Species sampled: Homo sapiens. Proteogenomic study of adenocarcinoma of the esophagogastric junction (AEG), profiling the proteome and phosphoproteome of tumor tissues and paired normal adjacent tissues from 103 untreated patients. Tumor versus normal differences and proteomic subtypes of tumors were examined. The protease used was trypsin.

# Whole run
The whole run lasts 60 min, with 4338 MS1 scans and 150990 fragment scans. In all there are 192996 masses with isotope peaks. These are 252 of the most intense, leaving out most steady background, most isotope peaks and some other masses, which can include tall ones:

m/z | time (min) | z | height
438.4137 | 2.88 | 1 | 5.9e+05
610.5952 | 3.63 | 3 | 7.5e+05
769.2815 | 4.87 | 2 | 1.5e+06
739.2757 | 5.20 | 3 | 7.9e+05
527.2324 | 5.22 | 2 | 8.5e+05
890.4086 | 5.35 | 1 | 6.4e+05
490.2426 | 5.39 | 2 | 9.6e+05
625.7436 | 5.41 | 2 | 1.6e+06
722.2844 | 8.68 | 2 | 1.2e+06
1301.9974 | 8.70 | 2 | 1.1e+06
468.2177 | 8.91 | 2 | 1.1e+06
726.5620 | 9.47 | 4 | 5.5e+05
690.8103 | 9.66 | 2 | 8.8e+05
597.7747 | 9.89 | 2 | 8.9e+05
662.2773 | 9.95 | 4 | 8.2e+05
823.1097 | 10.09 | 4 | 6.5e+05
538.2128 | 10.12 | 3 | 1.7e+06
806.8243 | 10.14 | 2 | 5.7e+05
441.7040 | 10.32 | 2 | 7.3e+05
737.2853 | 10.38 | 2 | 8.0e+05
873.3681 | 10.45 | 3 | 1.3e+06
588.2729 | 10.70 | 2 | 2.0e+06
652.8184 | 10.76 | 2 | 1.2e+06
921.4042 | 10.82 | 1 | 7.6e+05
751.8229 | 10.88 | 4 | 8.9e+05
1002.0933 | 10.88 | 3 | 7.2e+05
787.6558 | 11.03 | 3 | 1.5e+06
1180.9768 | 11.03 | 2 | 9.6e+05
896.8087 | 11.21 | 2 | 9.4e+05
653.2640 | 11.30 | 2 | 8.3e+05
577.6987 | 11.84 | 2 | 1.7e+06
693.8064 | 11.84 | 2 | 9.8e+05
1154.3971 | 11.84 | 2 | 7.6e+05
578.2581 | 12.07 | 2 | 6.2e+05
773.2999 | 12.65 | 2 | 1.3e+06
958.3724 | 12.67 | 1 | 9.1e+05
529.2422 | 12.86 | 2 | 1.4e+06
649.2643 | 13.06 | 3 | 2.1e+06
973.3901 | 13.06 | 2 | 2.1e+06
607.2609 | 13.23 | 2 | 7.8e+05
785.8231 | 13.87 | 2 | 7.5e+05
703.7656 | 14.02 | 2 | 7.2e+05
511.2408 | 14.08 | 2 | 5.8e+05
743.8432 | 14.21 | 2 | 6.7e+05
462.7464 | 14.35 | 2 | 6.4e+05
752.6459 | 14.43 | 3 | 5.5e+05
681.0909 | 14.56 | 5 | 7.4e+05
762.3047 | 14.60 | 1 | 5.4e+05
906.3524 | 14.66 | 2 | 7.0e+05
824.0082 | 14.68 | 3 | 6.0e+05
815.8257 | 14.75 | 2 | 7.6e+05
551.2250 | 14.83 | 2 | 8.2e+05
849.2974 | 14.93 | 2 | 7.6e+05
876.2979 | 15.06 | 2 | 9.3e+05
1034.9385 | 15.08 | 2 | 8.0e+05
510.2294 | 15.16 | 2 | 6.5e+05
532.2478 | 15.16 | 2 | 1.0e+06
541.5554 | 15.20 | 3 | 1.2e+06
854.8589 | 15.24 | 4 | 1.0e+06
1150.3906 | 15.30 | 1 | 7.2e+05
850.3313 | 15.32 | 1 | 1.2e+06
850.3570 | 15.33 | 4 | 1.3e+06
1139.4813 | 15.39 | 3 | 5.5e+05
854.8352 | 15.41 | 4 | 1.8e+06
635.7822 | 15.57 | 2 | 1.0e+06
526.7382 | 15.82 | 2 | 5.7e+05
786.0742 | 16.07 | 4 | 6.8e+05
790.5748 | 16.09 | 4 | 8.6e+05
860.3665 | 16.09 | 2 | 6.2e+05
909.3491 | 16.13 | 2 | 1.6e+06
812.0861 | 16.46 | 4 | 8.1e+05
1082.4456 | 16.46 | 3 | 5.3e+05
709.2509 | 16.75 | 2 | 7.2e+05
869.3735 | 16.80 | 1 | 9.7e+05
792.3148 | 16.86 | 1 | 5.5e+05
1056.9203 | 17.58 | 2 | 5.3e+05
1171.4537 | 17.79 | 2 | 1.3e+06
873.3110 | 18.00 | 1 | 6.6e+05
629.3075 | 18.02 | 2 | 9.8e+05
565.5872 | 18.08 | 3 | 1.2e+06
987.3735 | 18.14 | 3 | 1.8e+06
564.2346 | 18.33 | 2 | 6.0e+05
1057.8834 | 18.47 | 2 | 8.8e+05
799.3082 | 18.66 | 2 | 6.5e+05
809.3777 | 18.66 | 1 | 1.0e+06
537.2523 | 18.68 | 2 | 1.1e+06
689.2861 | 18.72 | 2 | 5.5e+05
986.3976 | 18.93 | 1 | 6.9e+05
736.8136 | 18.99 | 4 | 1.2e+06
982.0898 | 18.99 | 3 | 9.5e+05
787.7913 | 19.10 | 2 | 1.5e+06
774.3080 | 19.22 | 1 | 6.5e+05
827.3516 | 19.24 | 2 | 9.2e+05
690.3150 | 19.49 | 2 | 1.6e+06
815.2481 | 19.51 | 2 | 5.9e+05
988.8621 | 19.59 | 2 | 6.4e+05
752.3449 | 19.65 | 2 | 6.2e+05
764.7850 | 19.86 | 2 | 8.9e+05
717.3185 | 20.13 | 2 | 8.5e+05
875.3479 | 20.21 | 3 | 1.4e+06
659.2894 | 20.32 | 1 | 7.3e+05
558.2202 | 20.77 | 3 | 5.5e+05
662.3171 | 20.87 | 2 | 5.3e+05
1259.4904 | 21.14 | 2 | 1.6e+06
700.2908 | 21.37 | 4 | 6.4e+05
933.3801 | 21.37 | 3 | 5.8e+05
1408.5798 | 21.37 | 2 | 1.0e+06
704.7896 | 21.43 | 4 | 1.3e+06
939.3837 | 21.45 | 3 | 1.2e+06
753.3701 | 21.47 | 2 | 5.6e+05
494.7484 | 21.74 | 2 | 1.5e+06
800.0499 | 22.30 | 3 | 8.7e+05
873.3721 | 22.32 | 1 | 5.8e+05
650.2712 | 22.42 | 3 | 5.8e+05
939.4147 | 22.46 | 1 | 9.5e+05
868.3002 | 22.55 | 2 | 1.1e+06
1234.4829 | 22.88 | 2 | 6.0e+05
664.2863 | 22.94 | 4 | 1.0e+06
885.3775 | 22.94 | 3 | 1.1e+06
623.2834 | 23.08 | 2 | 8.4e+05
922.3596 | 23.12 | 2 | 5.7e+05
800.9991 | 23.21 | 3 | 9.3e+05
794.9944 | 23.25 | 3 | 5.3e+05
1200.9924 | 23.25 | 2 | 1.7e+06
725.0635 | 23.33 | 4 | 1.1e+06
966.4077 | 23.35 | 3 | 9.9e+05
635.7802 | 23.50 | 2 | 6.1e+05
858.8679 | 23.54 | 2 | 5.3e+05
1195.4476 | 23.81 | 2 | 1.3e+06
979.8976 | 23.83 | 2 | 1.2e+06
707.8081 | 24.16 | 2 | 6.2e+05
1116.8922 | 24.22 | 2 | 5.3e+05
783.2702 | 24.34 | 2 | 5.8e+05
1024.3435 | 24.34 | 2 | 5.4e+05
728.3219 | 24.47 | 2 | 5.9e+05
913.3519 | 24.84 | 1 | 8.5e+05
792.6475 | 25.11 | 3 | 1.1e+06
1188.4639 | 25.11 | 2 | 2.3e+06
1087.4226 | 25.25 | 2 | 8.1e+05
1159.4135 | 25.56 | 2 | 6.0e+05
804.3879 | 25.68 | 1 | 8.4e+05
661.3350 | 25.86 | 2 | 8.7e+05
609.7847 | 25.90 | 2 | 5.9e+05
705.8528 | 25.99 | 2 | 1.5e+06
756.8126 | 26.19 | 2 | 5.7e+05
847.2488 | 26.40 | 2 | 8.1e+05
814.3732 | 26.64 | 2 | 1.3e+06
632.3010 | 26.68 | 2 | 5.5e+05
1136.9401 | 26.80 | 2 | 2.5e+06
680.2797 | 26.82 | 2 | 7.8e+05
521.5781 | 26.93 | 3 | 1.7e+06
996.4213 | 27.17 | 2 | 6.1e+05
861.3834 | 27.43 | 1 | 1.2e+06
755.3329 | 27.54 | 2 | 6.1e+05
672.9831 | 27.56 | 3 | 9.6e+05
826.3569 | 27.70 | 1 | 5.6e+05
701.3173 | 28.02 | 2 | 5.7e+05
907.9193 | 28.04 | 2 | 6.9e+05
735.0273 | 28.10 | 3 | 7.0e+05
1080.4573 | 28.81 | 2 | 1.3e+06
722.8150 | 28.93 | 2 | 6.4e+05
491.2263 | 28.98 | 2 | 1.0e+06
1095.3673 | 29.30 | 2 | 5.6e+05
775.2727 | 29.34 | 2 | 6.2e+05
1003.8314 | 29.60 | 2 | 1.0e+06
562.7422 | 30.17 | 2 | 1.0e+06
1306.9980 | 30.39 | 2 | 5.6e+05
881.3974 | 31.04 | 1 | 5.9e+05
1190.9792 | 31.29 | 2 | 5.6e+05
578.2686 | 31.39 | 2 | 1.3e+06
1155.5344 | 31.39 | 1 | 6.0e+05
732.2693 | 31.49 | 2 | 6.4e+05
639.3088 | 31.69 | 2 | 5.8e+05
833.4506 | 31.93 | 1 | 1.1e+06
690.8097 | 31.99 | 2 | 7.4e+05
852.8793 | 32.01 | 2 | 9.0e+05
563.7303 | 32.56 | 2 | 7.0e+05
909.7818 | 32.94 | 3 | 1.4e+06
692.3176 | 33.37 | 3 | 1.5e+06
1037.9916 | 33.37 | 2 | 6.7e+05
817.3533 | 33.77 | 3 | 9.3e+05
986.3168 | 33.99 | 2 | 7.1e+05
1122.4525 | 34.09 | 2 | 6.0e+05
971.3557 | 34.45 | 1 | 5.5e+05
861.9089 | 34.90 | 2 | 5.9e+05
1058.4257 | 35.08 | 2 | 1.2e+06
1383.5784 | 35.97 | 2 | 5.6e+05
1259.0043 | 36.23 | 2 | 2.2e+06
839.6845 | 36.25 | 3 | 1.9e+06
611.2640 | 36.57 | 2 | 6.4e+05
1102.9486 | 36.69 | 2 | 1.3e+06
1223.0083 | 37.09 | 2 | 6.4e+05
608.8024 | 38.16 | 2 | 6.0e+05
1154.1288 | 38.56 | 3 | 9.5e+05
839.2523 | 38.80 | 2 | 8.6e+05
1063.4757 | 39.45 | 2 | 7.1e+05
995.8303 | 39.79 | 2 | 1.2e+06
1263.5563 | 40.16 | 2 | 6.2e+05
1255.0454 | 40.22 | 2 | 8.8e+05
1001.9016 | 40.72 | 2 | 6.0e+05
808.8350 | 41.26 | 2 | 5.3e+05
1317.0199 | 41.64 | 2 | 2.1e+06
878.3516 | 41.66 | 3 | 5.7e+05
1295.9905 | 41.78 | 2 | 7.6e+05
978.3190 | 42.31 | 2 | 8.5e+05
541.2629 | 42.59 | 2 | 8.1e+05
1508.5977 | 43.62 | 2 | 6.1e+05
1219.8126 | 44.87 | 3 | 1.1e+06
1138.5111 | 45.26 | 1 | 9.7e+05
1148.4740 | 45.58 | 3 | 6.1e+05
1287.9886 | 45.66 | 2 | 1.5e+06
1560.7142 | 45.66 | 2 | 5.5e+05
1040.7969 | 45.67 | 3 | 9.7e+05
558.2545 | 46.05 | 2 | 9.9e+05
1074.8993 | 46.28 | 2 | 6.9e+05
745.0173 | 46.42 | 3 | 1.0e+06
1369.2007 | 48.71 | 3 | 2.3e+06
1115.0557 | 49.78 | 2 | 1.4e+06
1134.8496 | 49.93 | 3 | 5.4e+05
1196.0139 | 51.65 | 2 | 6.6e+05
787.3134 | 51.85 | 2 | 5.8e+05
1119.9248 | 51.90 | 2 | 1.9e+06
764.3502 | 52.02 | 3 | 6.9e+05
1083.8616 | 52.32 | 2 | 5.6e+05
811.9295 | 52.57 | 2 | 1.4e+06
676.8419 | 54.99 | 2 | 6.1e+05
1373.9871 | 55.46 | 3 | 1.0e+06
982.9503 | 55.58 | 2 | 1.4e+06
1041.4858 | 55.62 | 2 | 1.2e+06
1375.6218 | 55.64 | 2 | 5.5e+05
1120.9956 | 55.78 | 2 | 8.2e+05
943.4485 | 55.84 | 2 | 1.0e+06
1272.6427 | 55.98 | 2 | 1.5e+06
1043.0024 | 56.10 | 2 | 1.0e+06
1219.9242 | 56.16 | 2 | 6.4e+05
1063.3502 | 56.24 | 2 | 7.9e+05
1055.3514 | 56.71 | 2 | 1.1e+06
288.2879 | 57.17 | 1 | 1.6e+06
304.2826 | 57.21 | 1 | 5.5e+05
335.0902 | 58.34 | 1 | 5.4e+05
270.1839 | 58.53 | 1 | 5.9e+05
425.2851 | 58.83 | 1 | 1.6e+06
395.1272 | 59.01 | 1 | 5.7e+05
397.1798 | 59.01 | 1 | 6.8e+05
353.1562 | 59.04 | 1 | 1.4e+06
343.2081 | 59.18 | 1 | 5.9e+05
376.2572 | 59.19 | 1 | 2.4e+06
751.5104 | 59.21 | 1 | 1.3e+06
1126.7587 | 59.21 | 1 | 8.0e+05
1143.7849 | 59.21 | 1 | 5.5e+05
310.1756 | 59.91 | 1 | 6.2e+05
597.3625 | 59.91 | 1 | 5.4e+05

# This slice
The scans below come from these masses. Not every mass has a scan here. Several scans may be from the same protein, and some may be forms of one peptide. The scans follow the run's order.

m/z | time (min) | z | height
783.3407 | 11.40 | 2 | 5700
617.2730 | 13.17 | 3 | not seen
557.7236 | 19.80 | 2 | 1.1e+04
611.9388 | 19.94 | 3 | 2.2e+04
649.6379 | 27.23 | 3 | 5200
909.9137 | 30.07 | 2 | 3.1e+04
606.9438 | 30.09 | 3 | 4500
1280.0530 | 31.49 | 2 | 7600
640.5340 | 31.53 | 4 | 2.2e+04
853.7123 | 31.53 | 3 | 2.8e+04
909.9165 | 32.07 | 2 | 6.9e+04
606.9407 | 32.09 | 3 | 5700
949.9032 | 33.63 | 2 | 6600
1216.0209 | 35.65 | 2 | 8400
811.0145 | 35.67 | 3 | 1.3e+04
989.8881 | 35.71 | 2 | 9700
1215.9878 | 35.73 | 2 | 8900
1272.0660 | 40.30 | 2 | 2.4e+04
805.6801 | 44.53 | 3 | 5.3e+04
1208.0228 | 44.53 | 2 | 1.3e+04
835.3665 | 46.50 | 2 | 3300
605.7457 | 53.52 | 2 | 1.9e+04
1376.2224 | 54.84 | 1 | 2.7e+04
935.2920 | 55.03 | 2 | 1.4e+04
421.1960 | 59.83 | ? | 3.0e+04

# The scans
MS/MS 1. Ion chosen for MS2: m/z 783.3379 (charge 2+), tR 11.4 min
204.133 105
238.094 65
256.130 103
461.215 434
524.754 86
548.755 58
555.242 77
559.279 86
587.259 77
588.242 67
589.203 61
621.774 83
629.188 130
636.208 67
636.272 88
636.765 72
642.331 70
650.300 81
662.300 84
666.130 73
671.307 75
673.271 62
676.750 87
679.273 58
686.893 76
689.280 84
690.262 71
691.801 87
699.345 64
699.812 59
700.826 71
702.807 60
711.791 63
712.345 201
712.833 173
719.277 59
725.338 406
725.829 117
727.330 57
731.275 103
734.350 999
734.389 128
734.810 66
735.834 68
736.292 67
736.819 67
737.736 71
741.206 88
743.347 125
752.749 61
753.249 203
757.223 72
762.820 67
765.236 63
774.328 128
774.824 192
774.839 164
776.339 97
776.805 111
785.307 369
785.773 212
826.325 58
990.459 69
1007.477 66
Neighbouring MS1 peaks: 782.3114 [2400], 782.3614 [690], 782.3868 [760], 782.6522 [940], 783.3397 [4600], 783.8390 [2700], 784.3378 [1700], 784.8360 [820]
Putative peptide: PASGPSSRPTS(+79.97)PC(+57.02)GK (30%); else PASGPSS(+79.97)RPTSPC(+57.02)GK (5%); else something unlisted (65%)
The fragments leave the site open.
Source protein: Nuclear factor of activated T-cells, cytoplasmic 3 (NFATC3, Q12968), if the peptide is right
Fragment ions (best match): 204.13 y2, 461.22 y4, 826.33 y7, 734.81 y14++, 256.13 b3, 650.30 y13-H3PO4++, 1007.48 b11-H3PO4, 673.27 b13-NH3++, 734.35 precursor-H3PO4++, 774.33 precursor-H2O++, 774.82 precursor-NH3++

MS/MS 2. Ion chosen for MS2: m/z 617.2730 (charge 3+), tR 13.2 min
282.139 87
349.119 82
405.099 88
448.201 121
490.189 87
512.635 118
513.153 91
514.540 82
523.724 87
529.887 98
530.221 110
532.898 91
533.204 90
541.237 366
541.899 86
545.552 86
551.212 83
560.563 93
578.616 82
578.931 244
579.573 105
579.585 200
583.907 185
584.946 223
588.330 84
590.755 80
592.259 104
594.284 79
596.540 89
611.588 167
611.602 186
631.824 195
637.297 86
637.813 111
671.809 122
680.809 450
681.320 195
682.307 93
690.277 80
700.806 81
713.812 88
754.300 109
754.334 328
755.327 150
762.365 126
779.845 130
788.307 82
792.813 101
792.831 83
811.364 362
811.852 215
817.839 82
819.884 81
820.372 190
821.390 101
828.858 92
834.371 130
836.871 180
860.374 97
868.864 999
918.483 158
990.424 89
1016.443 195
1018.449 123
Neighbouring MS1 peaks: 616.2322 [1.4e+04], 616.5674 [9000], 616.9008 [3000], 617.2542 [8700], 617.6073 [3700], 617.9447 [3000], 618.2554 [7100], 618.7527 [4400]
Putative peptide: IDNM(+15.99)SSAVPNHS(+79.97)PEKK (80%); else something unlisted (20%)
Source protein: ADP-ribosylation factor GTPase-activating protein 2 (ARFGAP2, Q8N6H7), if the peptide is right
Fragment ions: 1016.44 y8, 637.30 y11++, 680.81 y12++, 754.33 y13++, 811.36 y14++, 541.24 y14+++, 868.86 y15++, 490.19 b4, 834.37 b8, 788.31 b14++, 918.48 y8-H3PO4, 631.82 y12-H3PO4++, 671.81 y12-H2O++, 762.37 y14-H3PO4++, 819.88 y15-H3PO4++, 836.87 y15-CH4SO++, 611.60 precursor-NH3+++, 349.12 int. NM(+15.99)S

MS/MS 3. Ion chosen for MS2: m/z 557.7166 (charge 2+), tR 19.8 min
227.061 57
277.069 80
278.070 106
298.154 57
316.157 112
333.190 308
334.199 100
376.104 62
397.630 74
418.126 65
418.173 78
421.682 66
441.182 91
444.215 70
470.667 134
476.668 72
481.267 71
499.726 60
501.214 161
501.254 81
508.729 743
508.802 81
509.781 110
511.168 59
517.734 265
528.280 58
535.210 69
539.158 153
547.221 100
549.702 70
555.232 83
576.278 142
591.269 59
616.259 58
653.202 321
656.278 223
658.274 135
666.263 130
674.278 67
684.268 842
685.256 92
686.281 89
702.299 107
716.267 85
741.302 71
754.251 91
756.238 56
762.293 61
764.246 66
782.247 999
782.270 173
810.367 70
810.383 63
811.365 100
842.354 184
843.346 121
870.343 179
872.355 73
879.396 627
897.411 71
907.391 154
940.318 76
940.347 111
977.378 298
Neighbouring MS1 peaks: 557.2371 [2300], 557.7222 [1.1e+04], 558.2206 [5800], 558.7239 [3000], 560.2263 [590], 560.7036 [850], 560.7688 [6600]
Putative peptide: HS(+79.97)AYNEWK (99%)
Source protein: Butyrophilin subfamily 3 member A1 (BTN3A1, O00481)
Fragment ions: 333.19 y2, 576.28 y4, 810.38 y6, 977.38 y7, 376.10 b3, 539.16 b4, 653.20 b5, 782.25 b6, 444.22 y3-H2O, 879.40 y7-H3PO4, 441.18 b4-H3PO4, 555.23 b5-H3PO4, 684.27 b6-H3PO4, 764.25 b6-H2O, 870.34 b7-H3PO4, 277.07 a2, 511.17 a4, 754.25 a6, 508.73 precursor-H3PO4++

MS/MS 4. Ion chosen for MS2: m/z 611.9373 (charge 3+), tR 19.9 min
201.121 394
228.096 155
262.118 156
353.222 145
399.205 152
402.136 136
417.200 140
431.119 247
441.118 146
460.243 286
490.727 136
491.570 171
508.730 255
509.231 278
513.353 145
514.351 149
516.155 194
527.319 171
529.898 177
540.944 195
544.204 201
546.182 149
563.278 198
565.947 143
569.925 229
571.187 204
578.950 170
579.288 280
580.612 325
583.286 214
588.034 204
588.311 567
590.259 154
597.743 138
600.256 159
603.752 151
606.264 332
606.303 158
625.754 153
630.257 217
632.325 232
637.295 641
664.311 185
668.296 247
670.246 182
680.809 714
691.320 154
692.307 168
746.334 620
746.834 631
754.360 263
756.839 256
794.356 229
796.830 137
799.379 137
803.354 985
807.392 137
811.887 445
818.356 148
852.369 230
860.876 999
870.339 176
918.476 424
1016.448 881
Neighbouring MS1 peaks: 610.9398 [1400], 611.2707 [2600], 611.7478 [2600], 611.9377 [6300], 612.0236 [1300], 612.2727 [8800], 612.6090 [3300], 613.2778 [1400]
Putative peptide: IDNMSSAVPNHS(+79.97)PEKK (90%)
Source protein: ADP-ribosylation factor GTPase-activating protein 2 (ARFGAP2, Q8N6H7)
Fragment ions: 668.30 y5, 1016.45 y8, 508.73 y8++, 637.30 y11++, 680.81 y12++, 746.33 y13++, 803.35 y14++, 860.88 y15++, 818.36 b8, 918.48 y8-H3PO4, 588.31 y11-H3PO4++, 754.36 y14-H3PO4++, 794.36 y14-H2O++, 811.89 y15-H3PO4++, 852.37 y15-NH3++, 544.20 b5-NH3, 630.26 b6-H2O, 201.12 a2, 579.29 precursor-H3PO4+++, 606.26 precursor-NH3+++, 516.16 int. PNHS(+79.97), 509.23 y8++ 13C, 746.83 y13++ 13C

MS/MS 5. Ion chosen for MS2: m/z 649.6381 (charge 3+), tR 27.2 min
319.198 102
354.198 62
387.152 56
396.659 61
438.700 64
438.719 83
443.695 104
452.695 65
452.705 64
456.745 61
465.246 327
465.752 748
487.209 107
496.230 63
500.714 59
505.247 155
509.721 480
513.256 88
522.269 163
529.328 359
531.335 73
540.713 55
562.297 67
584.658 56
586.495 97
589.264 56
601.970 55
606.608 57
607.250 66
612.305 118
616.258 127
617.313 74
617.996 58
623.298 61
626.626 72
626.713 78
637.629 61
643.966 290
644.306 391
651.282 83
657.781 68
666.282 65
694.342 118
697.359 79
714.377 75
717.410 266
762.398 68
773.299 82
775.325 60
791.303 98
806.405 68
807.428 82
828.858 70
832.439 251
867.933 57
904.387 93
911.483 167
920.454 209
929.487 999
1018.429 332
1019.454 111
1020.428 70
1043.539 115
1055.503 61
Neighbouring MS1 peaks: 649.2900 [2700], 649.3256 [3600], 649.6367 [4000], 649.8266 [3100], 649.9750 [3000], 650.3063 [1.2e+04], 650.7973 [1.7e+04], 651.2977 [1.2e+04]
Putative peptide: KSHSS(+79.97)PSLNPDTSPITAK (55%); else KSHS(+79.97)SPSLNPDTSPITAK (15%); else KS(+79.97)HSSPSLNPDTSPITAK (15%); else something unlisted (15%)
The fragments leave the site open.
Source protein: PH and SEC7 domain-containing protein 3 (PSD3, Q9NYI0)
Fragment ions (best match): 319.20 y3, 529.33 y5, 717.41 y7, 832.44 y8, 929.49 y9, 465.25 y9++, 1043.54 y10, 522.27 y10++, 791.30 b7, 904.39 b8, 452.71 b8++, 1018.43 b9, 509.72 b9++, 666.28 b12++, 911.48 y9-H2O, 513.26 y10-H2O++, 773.30 b7-H2O, 387.15 b7-H2O++, 806.41 b8-H3PO4, 443.70 b8-H2O++, 920.45 b9-H3PO4, 500.71 b9-H2O++, 607.25 b11-NH3++, 643.97 precursor-NH3+++, 644.31 precursor-NH3+++ 13C

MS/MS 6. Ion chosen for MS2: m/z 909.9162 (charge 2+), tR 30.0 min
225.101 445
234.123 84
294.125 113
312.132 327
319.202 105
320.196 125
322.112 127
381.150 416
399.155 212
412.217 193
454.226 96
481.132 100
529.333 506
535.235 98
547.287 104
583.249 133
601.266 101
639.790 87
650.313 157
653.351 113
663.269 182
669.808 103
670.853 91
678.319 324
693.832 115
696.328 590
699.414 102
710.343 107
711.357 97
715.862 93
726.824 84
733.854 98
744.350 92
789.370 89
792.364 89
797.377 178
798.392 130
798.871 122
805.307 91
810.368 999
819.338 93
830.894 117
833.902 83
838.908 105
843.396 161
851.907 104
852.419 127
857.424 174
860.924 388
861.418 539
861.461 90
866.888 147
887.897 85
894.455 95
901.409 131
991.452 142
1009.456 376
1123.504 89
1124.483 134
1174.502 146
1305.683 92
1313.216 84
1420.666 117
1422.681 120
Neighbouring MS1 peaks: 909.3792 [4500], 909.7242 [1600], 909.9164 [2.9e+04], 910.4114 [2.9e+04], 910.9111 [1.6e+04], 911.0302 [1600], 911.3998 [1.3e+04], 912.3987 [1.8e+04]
Putative peptide: SHSSPSLNPDT(+79.97)SPITAK (98%)
Source protein: PH and SEC7 domain-containing protein 3 (PSD3, Q9NYI0)
Fragment ions: 319.20 y3, 529.33 y5, 797.38 y7, 1009.46 y9, 1123.50 y10, 1420.67 y13, 225.10 b2, 312.13 b3, 399.16 b4, 583.25 b6, 696.33 b7, 810.37 b8, 699.41 y7-H3PO4, 991.45 y9-H2O, 789.37 y15-NH3++, 294.13 b3-H2O, 381.15 b4-H2O, 678.32 b7-H2O, 792.36 b8-H2O, 860.92 precursor-H3PO4++, 901.41 precursor-NH3++, 412.22 int. PSLN, 481.13 int. PDT(+79.97)S, 861.42 precursor-H3PO4++ 13C

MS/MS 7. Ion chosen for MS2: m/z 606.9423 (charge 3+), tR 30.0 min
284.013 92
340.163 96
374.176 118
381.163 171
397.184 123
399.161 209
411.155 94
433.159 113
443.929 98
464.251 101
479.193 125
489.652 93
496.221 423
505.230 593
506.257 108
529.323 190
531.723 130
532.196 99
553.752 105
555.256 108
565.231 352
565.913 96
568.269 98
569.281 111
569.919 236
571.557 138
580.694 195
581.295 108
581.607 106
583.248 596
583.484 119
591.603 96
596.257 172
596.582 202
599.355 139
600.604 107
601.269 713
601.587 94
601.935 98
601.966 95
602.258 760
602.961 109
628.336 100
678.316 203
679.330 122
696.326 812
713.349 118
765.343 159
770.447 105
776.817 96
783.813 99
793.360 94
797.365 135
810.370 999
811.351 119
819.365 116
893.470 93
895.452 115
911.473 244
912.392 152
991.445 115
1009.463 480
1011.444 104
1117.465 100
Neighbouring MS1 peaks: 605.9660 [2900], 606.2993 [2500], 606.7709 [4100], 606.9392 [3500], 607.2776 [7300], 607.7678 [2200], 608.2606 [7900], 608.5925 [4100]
Same neutral mass as scan 6, in a different charge state and at about the same time. Shared peaks include that scan's b4, b6, b7, b8, y5, y7 and y9.
Putative peptide: SHSSPSLNPDT(+79.97)SPITAK (85%); else something unlisted (15%)
Source protein: PH and SEC7 domain-containing protein 3 (PSD3, Q9NYI0)
Fragment ions: 529.32 y5, 797.37 y7, 912.39 y8, 1009.46 y9, 505.23 y9++, 399.16 b4, 496.22 b5, 583.25 b6, 696.33 b7, 810.37 b8, 911.47 y9-H3PO4, 991.45 y9-H2O, 553.75 y10-NH3++, 565.23 b6-H2O, 678.32 b7-H2O, 793.36 b8-NH3, 397.18 b8-NH3++, 601.27 precursor-NH3+++

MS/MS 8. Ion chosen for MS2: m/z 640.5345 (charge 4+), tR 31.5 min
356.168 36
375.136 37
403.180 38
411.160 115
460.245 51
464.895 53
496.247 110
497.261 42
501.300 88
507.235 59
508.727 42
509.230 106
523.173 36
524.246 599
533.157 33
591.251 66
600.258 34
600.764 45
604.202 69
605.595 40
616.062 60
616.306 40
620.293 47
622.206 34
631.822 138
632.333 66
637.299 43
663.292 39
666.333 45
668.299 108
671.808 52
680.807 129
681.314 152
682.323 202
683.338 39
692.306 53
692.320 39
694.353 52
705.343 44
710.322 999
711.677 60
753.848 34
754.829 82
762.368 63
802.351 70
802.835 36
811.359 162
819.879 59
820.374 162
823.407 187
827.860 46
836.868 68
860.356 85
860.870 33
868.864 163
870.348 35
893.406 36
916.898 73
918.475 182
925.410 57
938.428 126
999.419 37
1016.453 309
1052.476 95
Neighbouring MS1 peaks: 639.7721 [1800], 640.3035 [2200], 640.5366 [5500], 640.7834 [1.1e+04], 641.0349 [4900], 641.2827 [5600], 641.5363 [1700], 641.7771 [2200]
Compared with scan 4, this peptide measures about 725.32 Da heavier. Shared peaks include that scan's y5, y8, y8++, y11++ and y12++.
Putative peptide: HGTDLWIDNM(+15.99)SSAVPNHS(+79.97)PEKK (99%)
Source protein: ADP-ribosylation factor GTPase-activating protein 2 (ARFGAP2, Q8N6H7)
Fragment ions: 501.30 y4, 668.30 y5, 403.18 y6++, 1016.45 y8, 508.73 y8++, 637.30 y11++, 680.81 y12++, 811.36 y14++, 868.86 y15++, 925.41 y16++, 411.16 b4, 524.25 b5, 710.32 b6, 823.41 b7, 938.43 b8, 1052.48 b9, 600.26 b10++, 918.48 y8-H3PO4, 999.42 y8-NH3, 631.82 y12-H3PO4++, 671.81 y12-H2O++, 705.34 y13-H3PO4++, 762.37 y14-H3PO4++, 802.35 y14-H2O++, 802.84 y14-NH3++, 819.88 y15-H3PO4++, 836.87 y15-CH4SO++, 860.36 y15-NH3++, 893.41 y16-CH4SO++, 916.90 y16-NH3++, 692.32 b6-H2O, 591.25 b10-H2O++, 496.25 a5, 682.32 a6, 600.76 b10++ 13C, 681.31 y12++ 13C

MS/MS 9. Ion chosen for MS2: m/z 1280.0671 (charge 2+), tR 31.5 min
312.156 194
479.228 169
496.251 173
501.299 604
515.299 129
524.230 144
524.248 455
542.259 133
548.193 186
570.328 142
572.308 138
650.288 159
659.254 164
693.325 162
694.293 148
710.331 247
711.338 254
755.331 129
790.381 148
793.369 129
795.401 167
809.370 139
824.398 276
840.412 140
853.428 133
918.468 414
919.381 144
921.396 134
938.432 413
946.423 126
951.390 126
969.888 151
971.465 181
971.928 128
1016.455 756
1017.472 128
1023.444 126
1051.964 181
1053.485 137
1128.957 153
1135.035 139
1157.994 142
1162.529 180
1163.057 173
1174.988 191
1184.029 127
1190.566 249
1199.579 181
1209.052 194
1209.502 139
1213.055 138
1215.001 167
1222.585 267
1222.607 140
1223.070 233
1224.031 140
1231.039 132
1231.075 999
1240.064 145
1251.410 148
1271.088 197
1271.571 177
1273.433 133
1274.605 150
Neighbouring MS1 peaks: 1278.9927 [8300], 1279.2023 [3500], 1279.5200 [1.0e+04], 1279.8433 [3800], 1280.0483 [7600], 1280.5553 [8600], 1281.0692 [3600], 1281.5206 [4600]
Same neutral mass as scan 8, at another charge and at about the same time. Recurring here: that scan's b5, b6, b8, y4 and y8.
Putative peptide: HGTDLWIDNM(+15.99)SSAVPNHS(+79.97)PEKK (90%)
Source protein: ADP-ribosylation factor GTPase-activating protein 2 (ARFGAP2, Q8N6H7)
Fragment ions: 501.30 y4, 1016.46 y8, 524.25 b5, 710.33 b6, 938.43 b8, 946.42 b17++, 570.33 y5-H3PO4, 650.29 y5-H2O, 918.47 y8-H3PO4, 1162.53 y21-H3PO4++, 496.25 a5, 1231.08 precursor-H3PO4++, 1271.09 precursor-H2O++, 1271.57 precursor-NH3++

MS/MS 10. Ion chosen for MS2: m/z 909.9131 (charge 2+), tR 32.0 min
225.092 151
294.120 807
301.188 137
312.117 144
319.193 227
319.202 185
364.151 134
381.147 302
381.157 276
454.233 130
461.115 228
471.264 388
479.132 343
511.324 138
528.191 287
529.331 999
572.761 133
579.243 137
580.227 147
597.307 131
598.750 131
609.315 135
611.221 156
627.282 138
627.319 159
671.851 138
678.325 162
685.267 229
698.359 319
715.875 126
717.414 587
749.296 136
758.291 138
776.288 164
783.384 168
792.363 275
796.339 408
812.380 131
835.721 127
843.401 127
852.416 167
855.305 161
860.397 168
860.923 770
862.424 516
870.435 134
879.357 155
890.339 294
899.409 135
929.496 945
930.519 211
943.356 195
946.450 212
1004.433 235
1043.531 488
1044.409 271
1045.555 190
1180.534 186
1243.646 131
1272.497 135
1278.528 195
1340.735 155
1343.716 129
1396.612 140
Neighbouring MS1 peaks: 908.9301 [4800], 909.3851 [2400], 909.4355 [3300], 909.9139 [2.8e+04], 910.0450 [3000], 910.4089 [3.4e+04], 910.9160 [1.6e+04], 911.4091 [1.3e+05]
Putative peptide: SHSS(+79.97)PSLNPDTSPITAK (35%); else SHS(+79.97)SPSLNPDTSPITAK (30%); else S(+79.97)HSSPSLNPDTSPITAK (25%)
The fragments leave the site open.
Source protein: PH and SEC7 domain-containing protein 3 (PSD3, Q9NYI0)
Fragment ions (best match): 319.20 y3, 529.33 y5, 717.41 y7, 929.50 y9, 1043.53 y10, 1243.65 y12, 479.13 b4, 776.29 b7, 890.34 b8, 301.19 y3-H2O, 511.32 y5-H2O, 294.12 b3-H2O, 381.15 b4-H3PO4, 461.12 b4-H2O, 678.33 b7-H3PO4, 758.29 b7-H2O, 792.36 b8-H3PO4, 1004.43 b10-H3PO4, 1272.50 b12-H2O, 685.27 b13-H2O++, 860.92 precursor-H3PO4++

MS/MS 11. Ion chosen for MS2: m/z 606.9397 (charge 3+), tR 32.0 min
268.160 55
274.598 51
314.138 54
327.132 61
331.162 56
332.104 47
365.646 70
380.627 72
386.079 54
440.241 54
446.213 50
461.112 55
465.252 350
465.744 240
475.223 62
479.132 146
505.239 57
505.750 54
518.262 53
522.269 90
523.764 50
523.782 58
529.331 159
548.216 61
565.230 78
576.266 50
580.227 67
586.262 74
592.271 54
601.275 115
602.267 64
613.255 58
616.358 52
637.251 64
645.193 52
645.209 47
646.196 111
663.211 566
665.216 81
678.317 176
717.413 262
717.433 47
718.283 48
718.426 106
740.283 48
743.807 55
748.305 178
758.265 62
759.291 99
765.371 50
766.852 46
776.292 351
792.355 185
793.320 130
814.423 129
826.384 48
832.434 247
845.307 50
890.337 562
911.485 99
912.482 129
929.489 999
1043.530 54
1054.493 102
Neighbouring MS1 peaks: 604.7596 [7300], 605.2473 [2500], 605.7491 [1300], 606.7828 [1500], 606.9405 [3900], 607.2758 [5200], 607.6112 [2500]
Putative peptide: SHSS(+79.97)PSLNPDTSPITAK (55%); else S(+79.97)HSSPSLNPDTSPITAK (30%); else SHS(+79.97)SPSLNPDTSPITAK (15%)
The fragments leave the site open.
Source protein: PH and SEC7 domain-containing protein 3 (PSD3, Q9NYI0)
Fragment ions (best match): 529.33 y5, 616.36 y6, 717.41 y7, 832.43 y8, 929.49 y9, 465.25 y9++, 1043.53 y10, 522.27 y10++, 479.13 b4, 663.21 b6, 332.10 b6++, 776.29 b7, 890.34 b8, 814.42 y8-H2O, 911.49 y9-H2O, 461.11 b4-H2O, 565.23 b6-H3PO4, 645.19 b6-H2O, 678.32 b7-H3PO4, 792.36 b8-H3PO4, 601.28 precursor-NH3+++

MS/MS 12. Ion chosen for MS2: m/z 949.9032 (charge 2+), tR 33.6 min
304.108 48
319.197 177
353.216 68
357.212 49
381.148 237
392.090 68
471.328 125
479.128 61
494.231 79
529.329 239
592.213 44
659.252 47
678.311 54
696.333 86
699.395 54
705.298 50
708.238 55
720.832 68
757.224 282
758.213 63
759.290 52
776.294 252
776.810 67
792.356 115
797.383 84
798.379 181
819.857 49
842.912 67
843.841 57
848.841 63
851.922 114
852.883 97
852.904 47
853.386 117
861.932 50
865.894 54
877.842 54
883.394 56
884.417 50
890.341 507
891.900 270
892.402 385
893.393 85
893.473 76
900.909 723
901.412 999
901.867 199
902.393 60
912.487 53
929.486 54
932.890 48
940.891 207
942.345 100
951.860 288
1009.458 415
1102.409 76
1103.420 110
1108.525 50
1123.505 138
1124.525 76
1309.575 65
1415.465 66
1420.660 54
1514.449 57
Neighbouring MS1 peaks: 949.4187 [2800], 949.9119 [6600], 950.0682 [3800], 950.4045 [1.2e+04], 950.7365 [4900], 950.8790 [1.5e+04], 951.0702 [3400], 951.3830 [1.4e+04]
Against scan 6, this peptide measures about 79.97 Da heavier. Recurring here: scan 6's y3, y5, y7, y9, y10 and y13. Shifted by that mass: scan 6's b4 to 479.13, b7 to 776.29, b8 to 890.34.
Putative peptide: S(+79.97)HSSPSLNPDTS(+79.97)PITAK (50%); else SHSS(+79.97)PSLNPDTS(+79.97)PITAK (30%); else SHS(+79.97)SPSLNPDTS(+79.97)PITAK (15%)
The fragments leave the site open.
Source protein: PH and SEC7 domain-containing protein 3 (PSD3, Q9NYI0)
Fragment ions (best match): 319.20 y3, 529.33 y5, 696.33 y6, 797.38 y7, 1009.46 y9, 1123.51 y10, 1420.66 y13, 392.09 b3, 479.13 b4, 776.29 b7, 890.34 b8, 1102.41 b10, 699.40 y7-H3PO4, 381.15 b4-H3PO4, 678.31 b7-H3PO4, 792.36 b8-H3PO4, 900.91 precursor-H3PO4++, 940.89 precursor-H2O++, 901.41 precursor-H3PO4++ 13C

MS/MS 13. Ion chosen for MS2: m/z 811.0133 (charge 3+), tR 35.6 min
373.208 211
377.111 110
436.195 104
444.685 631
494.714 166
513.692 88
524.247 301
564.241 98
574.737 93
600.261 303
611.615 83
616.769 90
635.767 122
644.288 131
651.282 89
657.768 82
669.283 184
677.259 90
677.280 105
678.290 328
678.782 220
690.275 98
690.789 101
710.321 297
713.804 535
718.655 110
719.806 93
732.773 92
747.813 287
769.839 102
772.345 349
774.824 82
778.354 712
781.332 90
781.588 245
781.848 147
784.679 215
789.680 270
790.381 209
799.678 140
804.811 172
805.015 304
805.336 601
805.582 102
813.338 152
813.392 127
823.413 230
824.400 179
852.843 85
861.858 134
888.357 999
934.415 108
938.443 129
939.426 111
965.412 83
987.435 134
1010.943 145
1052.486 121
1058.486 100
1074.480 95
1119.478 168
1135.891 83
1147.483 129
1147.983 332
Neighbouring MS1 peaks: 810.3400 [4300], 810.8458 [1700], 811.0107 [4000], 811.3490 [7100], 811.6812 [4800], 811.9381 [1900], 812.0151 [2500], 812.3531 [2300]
Against scan 8, this peptide measures about 128.09 Da lighter. Shared peaks include scan 8's b5, b6, b7, b8, b9 and b10++. Moved by the same mass, divided by the ion's charge: that scan's y4 to 373.21 (y3 here), y8 to 888.36 (y7 here), y8++ to 444.69 (y7++ here), y12++ to 616.77 (y11++ here), y15++ to 804.81 (y14++ here).
Putative peptide: HGTDLWIDNM(+15.99)SSAVPNHS(+79.97)PEK (99%)
Source protein: ADP-ribosylation factor GTPase-activating protein 2 (ARFGAP2, Q8N6H7)
Fragment ions: 373.21 y3, 677.26 y5, 888.36 y7, 444.69 y7++, 987.44 y8, 1058.49 y9, 616.77 y11++, 690.28 y12++, 804.81 y14++, 1010.94 y17++, 1147.48 y20++, 524.25 b5, 710.32 b6, 823.41 b7, 938.44 b8, 1052.49 b9, 600.26 b10++, 772.35 b14++, 790.38 y7-H3PO4, 564.24 y10-H2O++, 852.84 y15-NH3++, 678.29 b12-H2O++, 678.78 b12-NH3++, 713.80 b13-H2O++, 778.35 precursor-H3PO4+++, 789.68 precursor-CH4SO+++, 805.02 precursor-H2O+++, 805.34 precursor-NH3+++, 377.11 int. DNM(+15.99), 1147.98 y20++ 13C

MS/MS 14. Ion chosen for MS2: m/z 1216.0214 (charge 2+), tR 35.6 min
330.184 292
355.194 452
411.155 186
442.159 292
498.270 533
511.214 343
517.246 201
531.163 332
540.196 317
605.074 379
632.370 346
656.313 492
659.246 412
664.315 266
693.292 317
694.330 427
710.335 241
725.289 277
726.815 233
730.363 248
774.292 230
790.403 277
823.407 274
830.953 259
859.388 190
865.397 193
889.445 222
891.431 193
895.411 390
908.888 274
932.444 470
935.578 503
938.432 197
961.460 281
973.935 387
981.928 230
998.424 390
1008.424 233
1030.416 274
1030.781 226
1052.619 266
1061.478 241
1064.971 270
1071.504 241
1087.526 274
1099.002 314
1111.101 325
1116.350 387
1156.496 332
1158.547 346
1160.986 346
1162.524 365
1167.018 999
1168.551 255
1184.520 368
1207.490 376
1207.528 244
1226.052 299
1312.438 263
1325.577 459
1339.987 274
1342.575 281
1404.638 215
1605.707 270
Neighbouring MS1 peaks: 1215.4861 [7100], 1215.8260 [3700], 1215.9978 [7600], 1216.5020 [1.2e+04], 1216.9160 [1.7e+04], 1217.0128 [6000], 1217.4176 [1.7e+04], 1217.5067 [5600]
Same neutral mass as scan 13, at another charge and at about the same time. The peaks in common include scan 13's b6, b7 and b8.
Putative peptide: HGTDLWIDNM(+15.99)SSAVPNHS(+79.97)PEK (85%); else something unlisted (15%)
Source protein: ADP-ribosylation factor GTPase-activating protein 2 (ARFGAP2, Q8N6H7)
Fragment ions: 540.20 y4, 411.16 b4, 710.34 b6, 823.41 b7, 938.43 b8, 355.19 y3-H2O, 659.25 y5-H2O, 774.29 y6-NH3, 889.45 y8-H3PO4, 1167.02 precursor-H3PO4++, 1207.53 precursor-NH3++

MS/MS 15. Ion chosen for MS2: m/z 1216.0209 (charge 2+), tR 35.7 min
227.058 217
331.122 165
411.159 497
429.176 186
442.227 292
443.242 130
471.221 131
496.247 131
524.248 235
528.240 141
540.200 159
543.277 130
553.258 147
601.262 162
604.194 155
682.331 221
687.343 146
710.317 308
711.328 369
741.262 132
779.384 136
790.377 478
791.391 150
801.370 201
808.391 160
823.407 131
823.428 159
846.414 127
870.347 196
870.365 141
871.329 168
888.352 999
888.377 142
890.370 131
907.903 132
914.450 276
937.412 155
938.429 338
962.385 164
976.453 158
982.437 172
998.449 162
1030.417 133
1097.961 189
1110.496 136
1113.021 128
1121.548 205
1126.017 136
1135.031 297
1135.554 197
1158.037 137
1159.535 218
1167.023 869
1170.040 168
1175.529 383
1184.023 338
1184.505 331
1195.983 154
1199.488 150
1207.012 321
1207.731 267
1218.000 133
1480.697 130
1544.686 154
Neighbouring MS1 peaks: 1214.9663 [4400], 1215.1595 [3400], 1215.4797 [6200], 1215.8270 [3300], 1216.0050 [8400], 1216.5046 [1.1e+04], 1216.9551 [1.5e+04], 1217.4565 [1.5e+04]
The same precursor as scan 14 and at about the same time. The peaks in common include that scan's b4, b7, b8 and y4.
Putative peptide: HGTDLWIDNM(+15.99)SSAVPNHS(+79.97)PEK (90%)
Source protein: ADP-ribosylation factor GTPase-activating protein 2 (ARFGAP2, Q8N6H7)
Fragment ions: 540.20 y4, 888.35 y7, 411.16 b4, 524.25 b5, 710.32 b6, 823.41 b7, 938.43 b8, 1199.49 b10, 442.23 y4-H3PO4, 790.38 y7-H3PO4, 870.35 y7-H2O, 871.33 y7-NH3, 937.41 b17-H2O++, 496.25 a5, 1167.02 precursor-H3PO4++, 1207.01 precursor-H2O++

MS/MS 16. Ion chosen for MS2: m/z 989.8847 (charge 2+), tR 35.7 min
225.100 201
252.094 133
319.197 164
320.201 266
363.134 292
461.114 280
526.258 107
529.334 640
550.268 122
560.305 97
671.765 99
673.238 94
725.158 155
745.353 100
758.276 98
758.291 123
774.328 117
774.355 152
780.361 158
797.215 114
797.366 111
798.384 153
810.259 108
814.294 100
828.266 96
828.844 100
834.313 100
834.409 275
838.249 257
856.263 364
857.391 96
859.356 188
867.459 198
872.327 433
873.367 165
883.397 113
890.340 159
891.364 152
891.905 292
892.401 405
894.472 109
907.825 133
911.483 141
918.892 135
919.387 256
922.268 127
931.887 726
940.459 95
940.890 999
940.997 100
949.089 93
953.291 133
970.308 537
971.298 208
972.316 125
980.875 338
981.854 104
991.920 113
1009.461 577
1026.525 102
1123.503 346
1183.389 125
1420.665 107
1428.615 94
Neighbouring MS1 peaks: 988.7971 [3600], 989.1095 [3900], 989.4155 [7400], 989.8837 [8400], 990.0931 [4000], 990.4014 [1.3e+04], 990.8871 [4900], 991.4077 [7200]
Compared with scan 6, this peptide measures about 159.94 Da heavier. Recurring here: scan 6's b2, y3, y5, y9, y10 and y13. Moved by the same mass: that scan's b7 to 856.26, b8 to 970.31.
Putative peptide: SHS(+79.97)S(+79.97)PSLNPDTS(+79.97)PITAK (80%); else SHS(+79.97)S(+79.97)PSLNPDT(+79.97)SPITAK (10%); else S(+79.97)HSS(+79.97)PSLNPDTS(+79.97)PITAK (5%)
The fragments leave the site open.
Source protein: PH and SEC7 domain-containing protein 3 (PSD3, Q9NYI0)
Fragment ions (best match): 319.20 y3, 529.33 y5, 1009.46 y9, 1123.50 y10, 1420.67 y13, 225.10 b2, 856.26 b7, 970.31 b8, 780.36 y7-NH3, 911.48 y9-H3PO4, 745.35 y14-H3PO4++, 828.84 y15-H3PO4++, 461.11 b4-H3PO4, 758.29 b7-H3PO4, 838.25 b7-H2O, 872.33 b8-H3PO4, 907.83 b16-H2O++, 828.27 a7, 940.89 precursor-H3PO4++, 980.88 precursor-H2O++

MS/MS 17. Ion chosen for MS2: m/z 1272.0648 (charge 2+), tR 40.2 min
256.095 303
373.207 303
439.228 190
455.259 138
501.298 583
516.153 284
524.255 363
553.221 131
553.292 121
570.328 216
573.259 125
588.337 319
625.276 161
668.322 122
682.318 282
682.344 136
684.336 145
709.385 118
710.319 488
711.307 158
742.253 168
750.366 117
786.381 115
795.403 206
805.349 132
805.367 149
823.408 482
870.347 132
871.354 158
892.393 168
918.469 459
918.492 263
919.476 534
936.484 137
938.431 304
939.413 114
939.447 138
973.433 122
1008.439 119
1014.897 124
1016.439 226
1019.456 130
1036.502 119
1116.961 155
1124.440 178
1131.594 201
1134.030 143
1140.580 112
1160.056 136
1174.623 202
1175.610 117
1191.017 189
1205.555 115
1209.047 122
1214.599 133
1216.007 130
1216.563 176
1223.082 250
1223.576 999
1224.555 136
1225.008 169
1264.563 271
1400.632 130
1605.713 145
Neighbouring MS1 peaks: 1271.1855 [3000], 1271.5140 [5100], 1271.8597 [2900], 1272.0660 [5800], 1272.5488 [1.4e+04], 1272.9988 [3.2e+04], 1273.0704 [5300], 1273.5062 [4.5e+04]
Compared with scan 8, this peptide measures about 15.99 Da lighter. Shared peaks include that scan's b5, b6, b7, b8, y4 and y8.
Putative peptide: HGTDLWIDNMSSAVPNHS(+79.97)PEKK (70%); else HGTDLWIDNMSS(+79.97)AVPNHSPEKK (15%); else HGTDLWIDNMS(+79.97)SAVPNHSPEKK (5%)
The fragments leave the site open.
Source protein: ADP-ribosylation factor GTPase-activating protein 2 (ARFGAP2, Q8N6H7)
Fragment ions (best match): 501.30 y4, 805.37 y6, 1016.44 y8, 1605.71 y14, 524.26 b5, 710.32 b6, 823.41 b7, 938.43 b8, 570.33 y5-H3PO4, 918.47 y8-H3PO4, 1175.61 y11-H3PO4, 1223.08 precursor-H3PO4++, 742.25 int. PNHS(+79.97)PE, 919.48 y8-H3PO4 13C

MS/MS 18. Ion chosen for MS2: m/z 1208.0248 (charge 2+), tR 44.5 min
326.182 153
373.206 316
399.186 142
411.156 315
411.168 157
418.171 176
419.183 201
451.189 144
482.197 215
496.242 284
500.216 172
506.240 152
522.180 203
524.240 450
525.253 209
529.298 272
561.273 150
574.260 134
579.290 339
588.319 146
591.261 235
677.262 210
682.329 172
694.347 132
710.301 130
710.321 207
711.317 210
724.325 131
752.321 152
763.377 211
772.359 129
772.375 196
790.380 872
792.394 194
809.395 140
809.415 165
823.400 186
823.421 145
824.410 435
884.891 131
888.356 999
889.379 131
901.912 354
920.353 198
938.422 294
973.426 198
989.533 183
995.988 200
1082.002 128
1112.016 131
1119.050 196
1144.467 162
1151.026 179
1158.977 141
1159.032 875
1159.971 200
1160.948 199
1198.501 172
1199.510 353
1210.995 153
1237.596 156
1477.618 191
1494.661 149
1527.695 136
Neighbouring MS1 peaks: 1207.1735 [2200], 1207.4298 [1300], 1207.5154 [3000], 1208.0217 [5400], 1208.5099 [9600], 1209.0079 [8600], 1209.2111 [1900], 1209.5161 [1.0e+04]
Against scan 13, this peptide measures about 15.98 Da lighter. Recurring here: that scan's b5, b6, b7, b8, y3, y5 and y7.
Putative peptide: HGTDLWIDNMSSAVPNHS(+79.97)PEK (90%)
Source protein: ADP-ribosylation factor GTPase-activating protein 2 (ARFGAP2, Q8N6H7)
Fragment ions: 373.21 y3, 677.26 y5, 888.36 y7, 1477.62 y13, 411.17 b4, 524.24 b5, 710.32 b6, 823.40 b7, 938.42 b8, 1527.70 b14, 579.29 y5-H3PO4, 790.38 y7-H3PO4, 1494.66 y14-H3PO4, 506.24 b5-H2O, 682.33 a6, 1159.03 precursor-H3PO4++, 1199.51 precursor-NH3++

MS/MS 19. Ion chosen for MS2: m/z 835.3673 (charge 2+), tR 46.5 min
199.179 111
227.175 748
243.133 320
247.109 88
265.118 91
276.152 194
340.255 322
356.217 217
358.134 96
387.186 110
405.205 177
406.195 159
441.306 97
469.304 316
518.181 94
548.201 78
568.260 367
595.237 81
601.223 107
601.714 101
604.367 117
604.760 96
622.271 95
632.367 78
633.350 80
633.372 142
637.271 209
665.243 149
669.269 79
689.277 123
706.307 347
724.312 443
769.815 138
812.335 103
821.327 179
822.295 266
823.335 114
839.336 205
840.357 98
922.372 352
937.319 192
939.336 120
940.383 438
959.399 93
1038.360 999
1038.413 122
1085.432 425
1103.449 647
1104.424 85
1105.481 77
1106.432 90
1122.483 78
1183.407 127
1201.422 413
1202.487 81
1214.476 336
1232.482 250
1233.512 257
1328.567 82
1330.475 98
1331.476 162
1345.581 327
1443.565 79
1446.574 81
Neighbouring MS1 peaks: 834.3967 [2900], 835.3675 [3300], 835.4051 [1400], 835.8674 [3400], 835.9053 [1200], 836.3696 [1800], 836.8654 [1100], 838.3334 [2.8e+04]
Putative peptide: LLLEYTDSS(+79.97)YEEK (55%); else LLLEYTDS(+79.97)SYEEK (45%)
The fragments leave the site open.
Source protein: Glutathione S-transferase Mu 4 (GSTM4, Q03013) (or a close relative)
Fragment ions (best match): 276.15 y2, 405.21 y3, 568.26 y4, 822.30 y6, 937.32 y7, 1038.36 y8, 1201.42 y9, 601.22 y9++, 1330.48 y10, 1443.57 y11, 227.18 b2, 340.26 b3, 469.30 b4, 632.37 b5, 387.19 y3-H2O, 637.27 y5-H3PO4, 724.31 y6-H3PO4, 839.34 y7-H3PO4, 940.38 y8-H3PO4, 1103.45 y9-H3PO4, 1183.41 y9-H2O, 1232.48 y10-H3PO4, 1345.58 y11-H3PO4, 769.82 y12-H2O++, 199.18 a2, 441.31 a4, 604.37 a5, 243.13 int. LE, 247.11 int. YT-H2O, 265.12 int. YT, 356.22 int. LLE, 406.20 int. LEY

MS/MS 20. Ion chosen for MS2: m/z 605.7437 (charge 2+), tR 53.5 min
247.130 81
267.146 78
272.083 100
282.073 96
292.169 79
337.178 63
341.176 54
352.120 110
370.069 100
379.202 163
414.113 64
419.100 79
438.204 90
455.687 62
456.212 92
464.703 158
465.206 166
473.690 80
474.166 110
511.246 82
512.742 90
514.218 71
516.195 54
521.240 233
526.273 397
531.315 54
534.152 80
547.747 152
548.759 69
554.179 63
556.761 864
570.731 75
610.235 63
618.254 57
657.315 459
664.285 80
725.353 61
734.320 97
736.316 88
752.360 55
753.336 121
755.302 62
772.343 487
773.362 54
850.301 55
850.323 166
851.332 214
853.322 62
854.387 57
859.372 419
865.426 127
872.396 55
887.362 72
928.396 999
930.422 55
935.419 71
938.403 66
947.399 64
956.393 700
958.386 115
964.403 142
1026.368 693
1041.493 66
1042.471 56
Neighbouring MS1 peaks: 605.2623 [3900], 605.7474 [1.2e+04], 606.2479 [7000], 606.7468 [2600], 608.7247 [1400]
Putative peptide: AIS(+79.97)SDMFFGR (98%)
Source protein: ADP-ribosylation factor GTPase-activating protein 2 (ARFGAP2, Q8N6H7)
Fragment ions: 379.20 y3, 526.27 y4, 657.32 y5, 772.34 y6, 859.37 y7, 1026.37 y8, 352.12 b3, 554.18 b5, 755.30 y6-NH3, 928.40 y8-H3PO4, 464.70 y8-H3PO4++, 1041.49 y9-H3PO4, 521.24 y9-H3PO4++, 341.18 b4-H3PO4, 456.21 b5-H3PO4, 734.32 b7-H3PO4, 938.40 b9-H3PO4, 556.76 precursor-H3PO4++, 465.21 y8-H3PO4++ 13C

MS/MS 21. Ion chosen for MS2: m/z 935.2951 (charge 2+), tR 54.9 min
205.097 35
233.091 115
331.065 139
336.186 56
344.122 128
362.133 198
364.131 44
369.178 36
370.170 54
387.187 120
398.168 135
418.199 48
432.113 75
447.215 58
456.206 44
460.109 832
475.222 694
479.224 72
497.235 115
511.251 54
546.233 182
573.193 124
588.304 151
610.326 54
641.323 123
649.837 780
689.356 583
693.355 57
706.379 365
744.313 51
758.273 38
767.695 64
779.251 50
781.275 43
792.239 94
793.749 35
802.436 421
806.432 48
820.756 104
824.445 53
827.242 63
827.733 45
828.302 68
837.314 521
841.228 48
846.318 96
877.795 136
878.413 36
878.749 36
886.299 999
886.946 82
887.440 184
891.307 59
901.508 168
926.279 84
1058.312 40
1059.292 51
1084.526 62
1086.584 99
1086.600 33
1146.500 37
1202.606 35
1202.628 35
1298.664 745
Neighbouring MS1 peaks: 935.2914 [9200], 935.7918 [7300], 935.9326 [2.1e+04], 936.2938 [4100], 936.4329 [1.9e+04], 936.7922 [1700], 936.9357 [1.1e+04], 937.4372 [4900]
Putative peptide: no confident match

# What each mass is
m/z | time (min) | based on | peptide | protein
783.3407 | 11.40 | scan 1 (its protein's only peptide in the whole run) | PASGPSSRPTS(+79.97)PC(+57.02)GK (only a guess) | NFATC3, if the peptide is right (rests on one peptide)
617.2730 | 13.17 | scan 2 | IDNM(+15.99)SSAVPNHS(+79.97)PEKK (uncertain) | ARFGAP2, if the peptide is right
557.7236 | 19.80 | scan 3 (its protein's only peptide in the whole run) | HS(+79.97)AYNEWK | BTN3A1 (rests on one peptide)
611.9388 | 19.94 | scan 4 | IDNMSSAVPNHS(+79.97)PEKK | ARFGAP2
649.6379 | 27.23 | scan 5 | KSHSS(+79.97)PSLNPDTSPITAK (site uncertain) | PSD3
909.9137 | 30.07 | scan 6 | SHSSPSLNPDT(+79.97)SPITAK | PSD3
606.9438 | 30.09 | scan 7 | SHSSPSLNPDT(+79.97)SPITAK | PSD3
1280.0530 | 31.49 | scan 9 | HGTDLWIDNM(+15.99)SSAVPNHS(+79.97)PEKK | ARFGAP2
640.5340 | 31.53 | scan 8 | HGTDLWIDNM(+15.99)SSAVPNHS(+79.97)PEKK | ARFGAP2
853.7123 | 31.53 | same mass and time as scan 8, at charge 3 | HGTDLWIDNM(+15.99)SSAVPNHS(+79.97)PEKK | ARFGAP2
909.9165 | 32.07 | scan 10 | SHSS(+79.97)PSLNPDTSPITAK (site uncertain) | PSD3
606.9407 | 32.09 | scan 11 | SHSS(+79.97)PSLNPDTSPITAK (site uncertain) | PSD3
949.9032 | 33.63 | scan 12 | S(+79.97)HSSPSLNPDTS(+79.97)PITAK (site uncertain) | PSD3
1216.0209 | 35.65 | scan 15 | HGTDLWIDNM(+15.99)SSAVPNHS(+79.97)PEK | ARFGAP2
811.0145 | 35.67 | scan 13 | HGTDLWIDNM(+15.99)SSAVPNHS(+79.97)PEK | ARFGAP2
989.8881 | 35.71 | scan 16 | SHS(+79.97)S(+79.97)PSLNPDTS(+79.97)PITAK (site uncertain) | PSD3
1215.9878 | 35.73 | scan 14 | HGTDLWIDNM(+15.99)SSAVPNHS(+79.97)PEK | ARFGAP2
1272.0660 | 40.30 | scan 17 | HGTDLWIDNMSSAVPNHS(+79.97)PEKK (site uncertain) | ARFGAP2
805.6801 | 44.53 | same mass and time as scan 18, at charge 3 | HGTDLWIDNMSSAVPNHS(+79.97)PEK | ARFGAP2
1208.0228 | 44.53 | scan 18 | HGTDLWIDNMSSAVPNHS(+79.97)PEK | ARFGAP2
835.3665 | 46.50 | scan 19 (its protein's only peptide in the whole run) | LLLEYTDSS(+79.97)YEEK (site uncertain) | GSTM4 (or a close relative) (rests on one peptide)
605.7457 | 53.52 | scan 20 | AIS(+79.97)SDMFFGR | ARFGAP2
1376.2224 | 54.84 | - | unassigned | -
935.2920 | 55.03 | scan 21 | unassigned | -
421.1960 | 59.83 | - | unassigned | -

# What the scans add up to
- Scans 4, 8, 9, 13, 14, 15, 17, 18 and 20: 4 peptides of ADP-ribosylation factor GTPase-activating protein 2 (ARFGAP2, Q8N6H7). These scans cover residues 129-150 and 430-439 of its 521 residues. Scan 2 may belong here too.
- Scans 5, 6, 7, 10, 11, 12 and 16: 2 peptides of PH and SEC7 domain-containing protein 3 (PSD3, Q9NYI0). These scans cover residues 1008-1025 of its 1048 residues.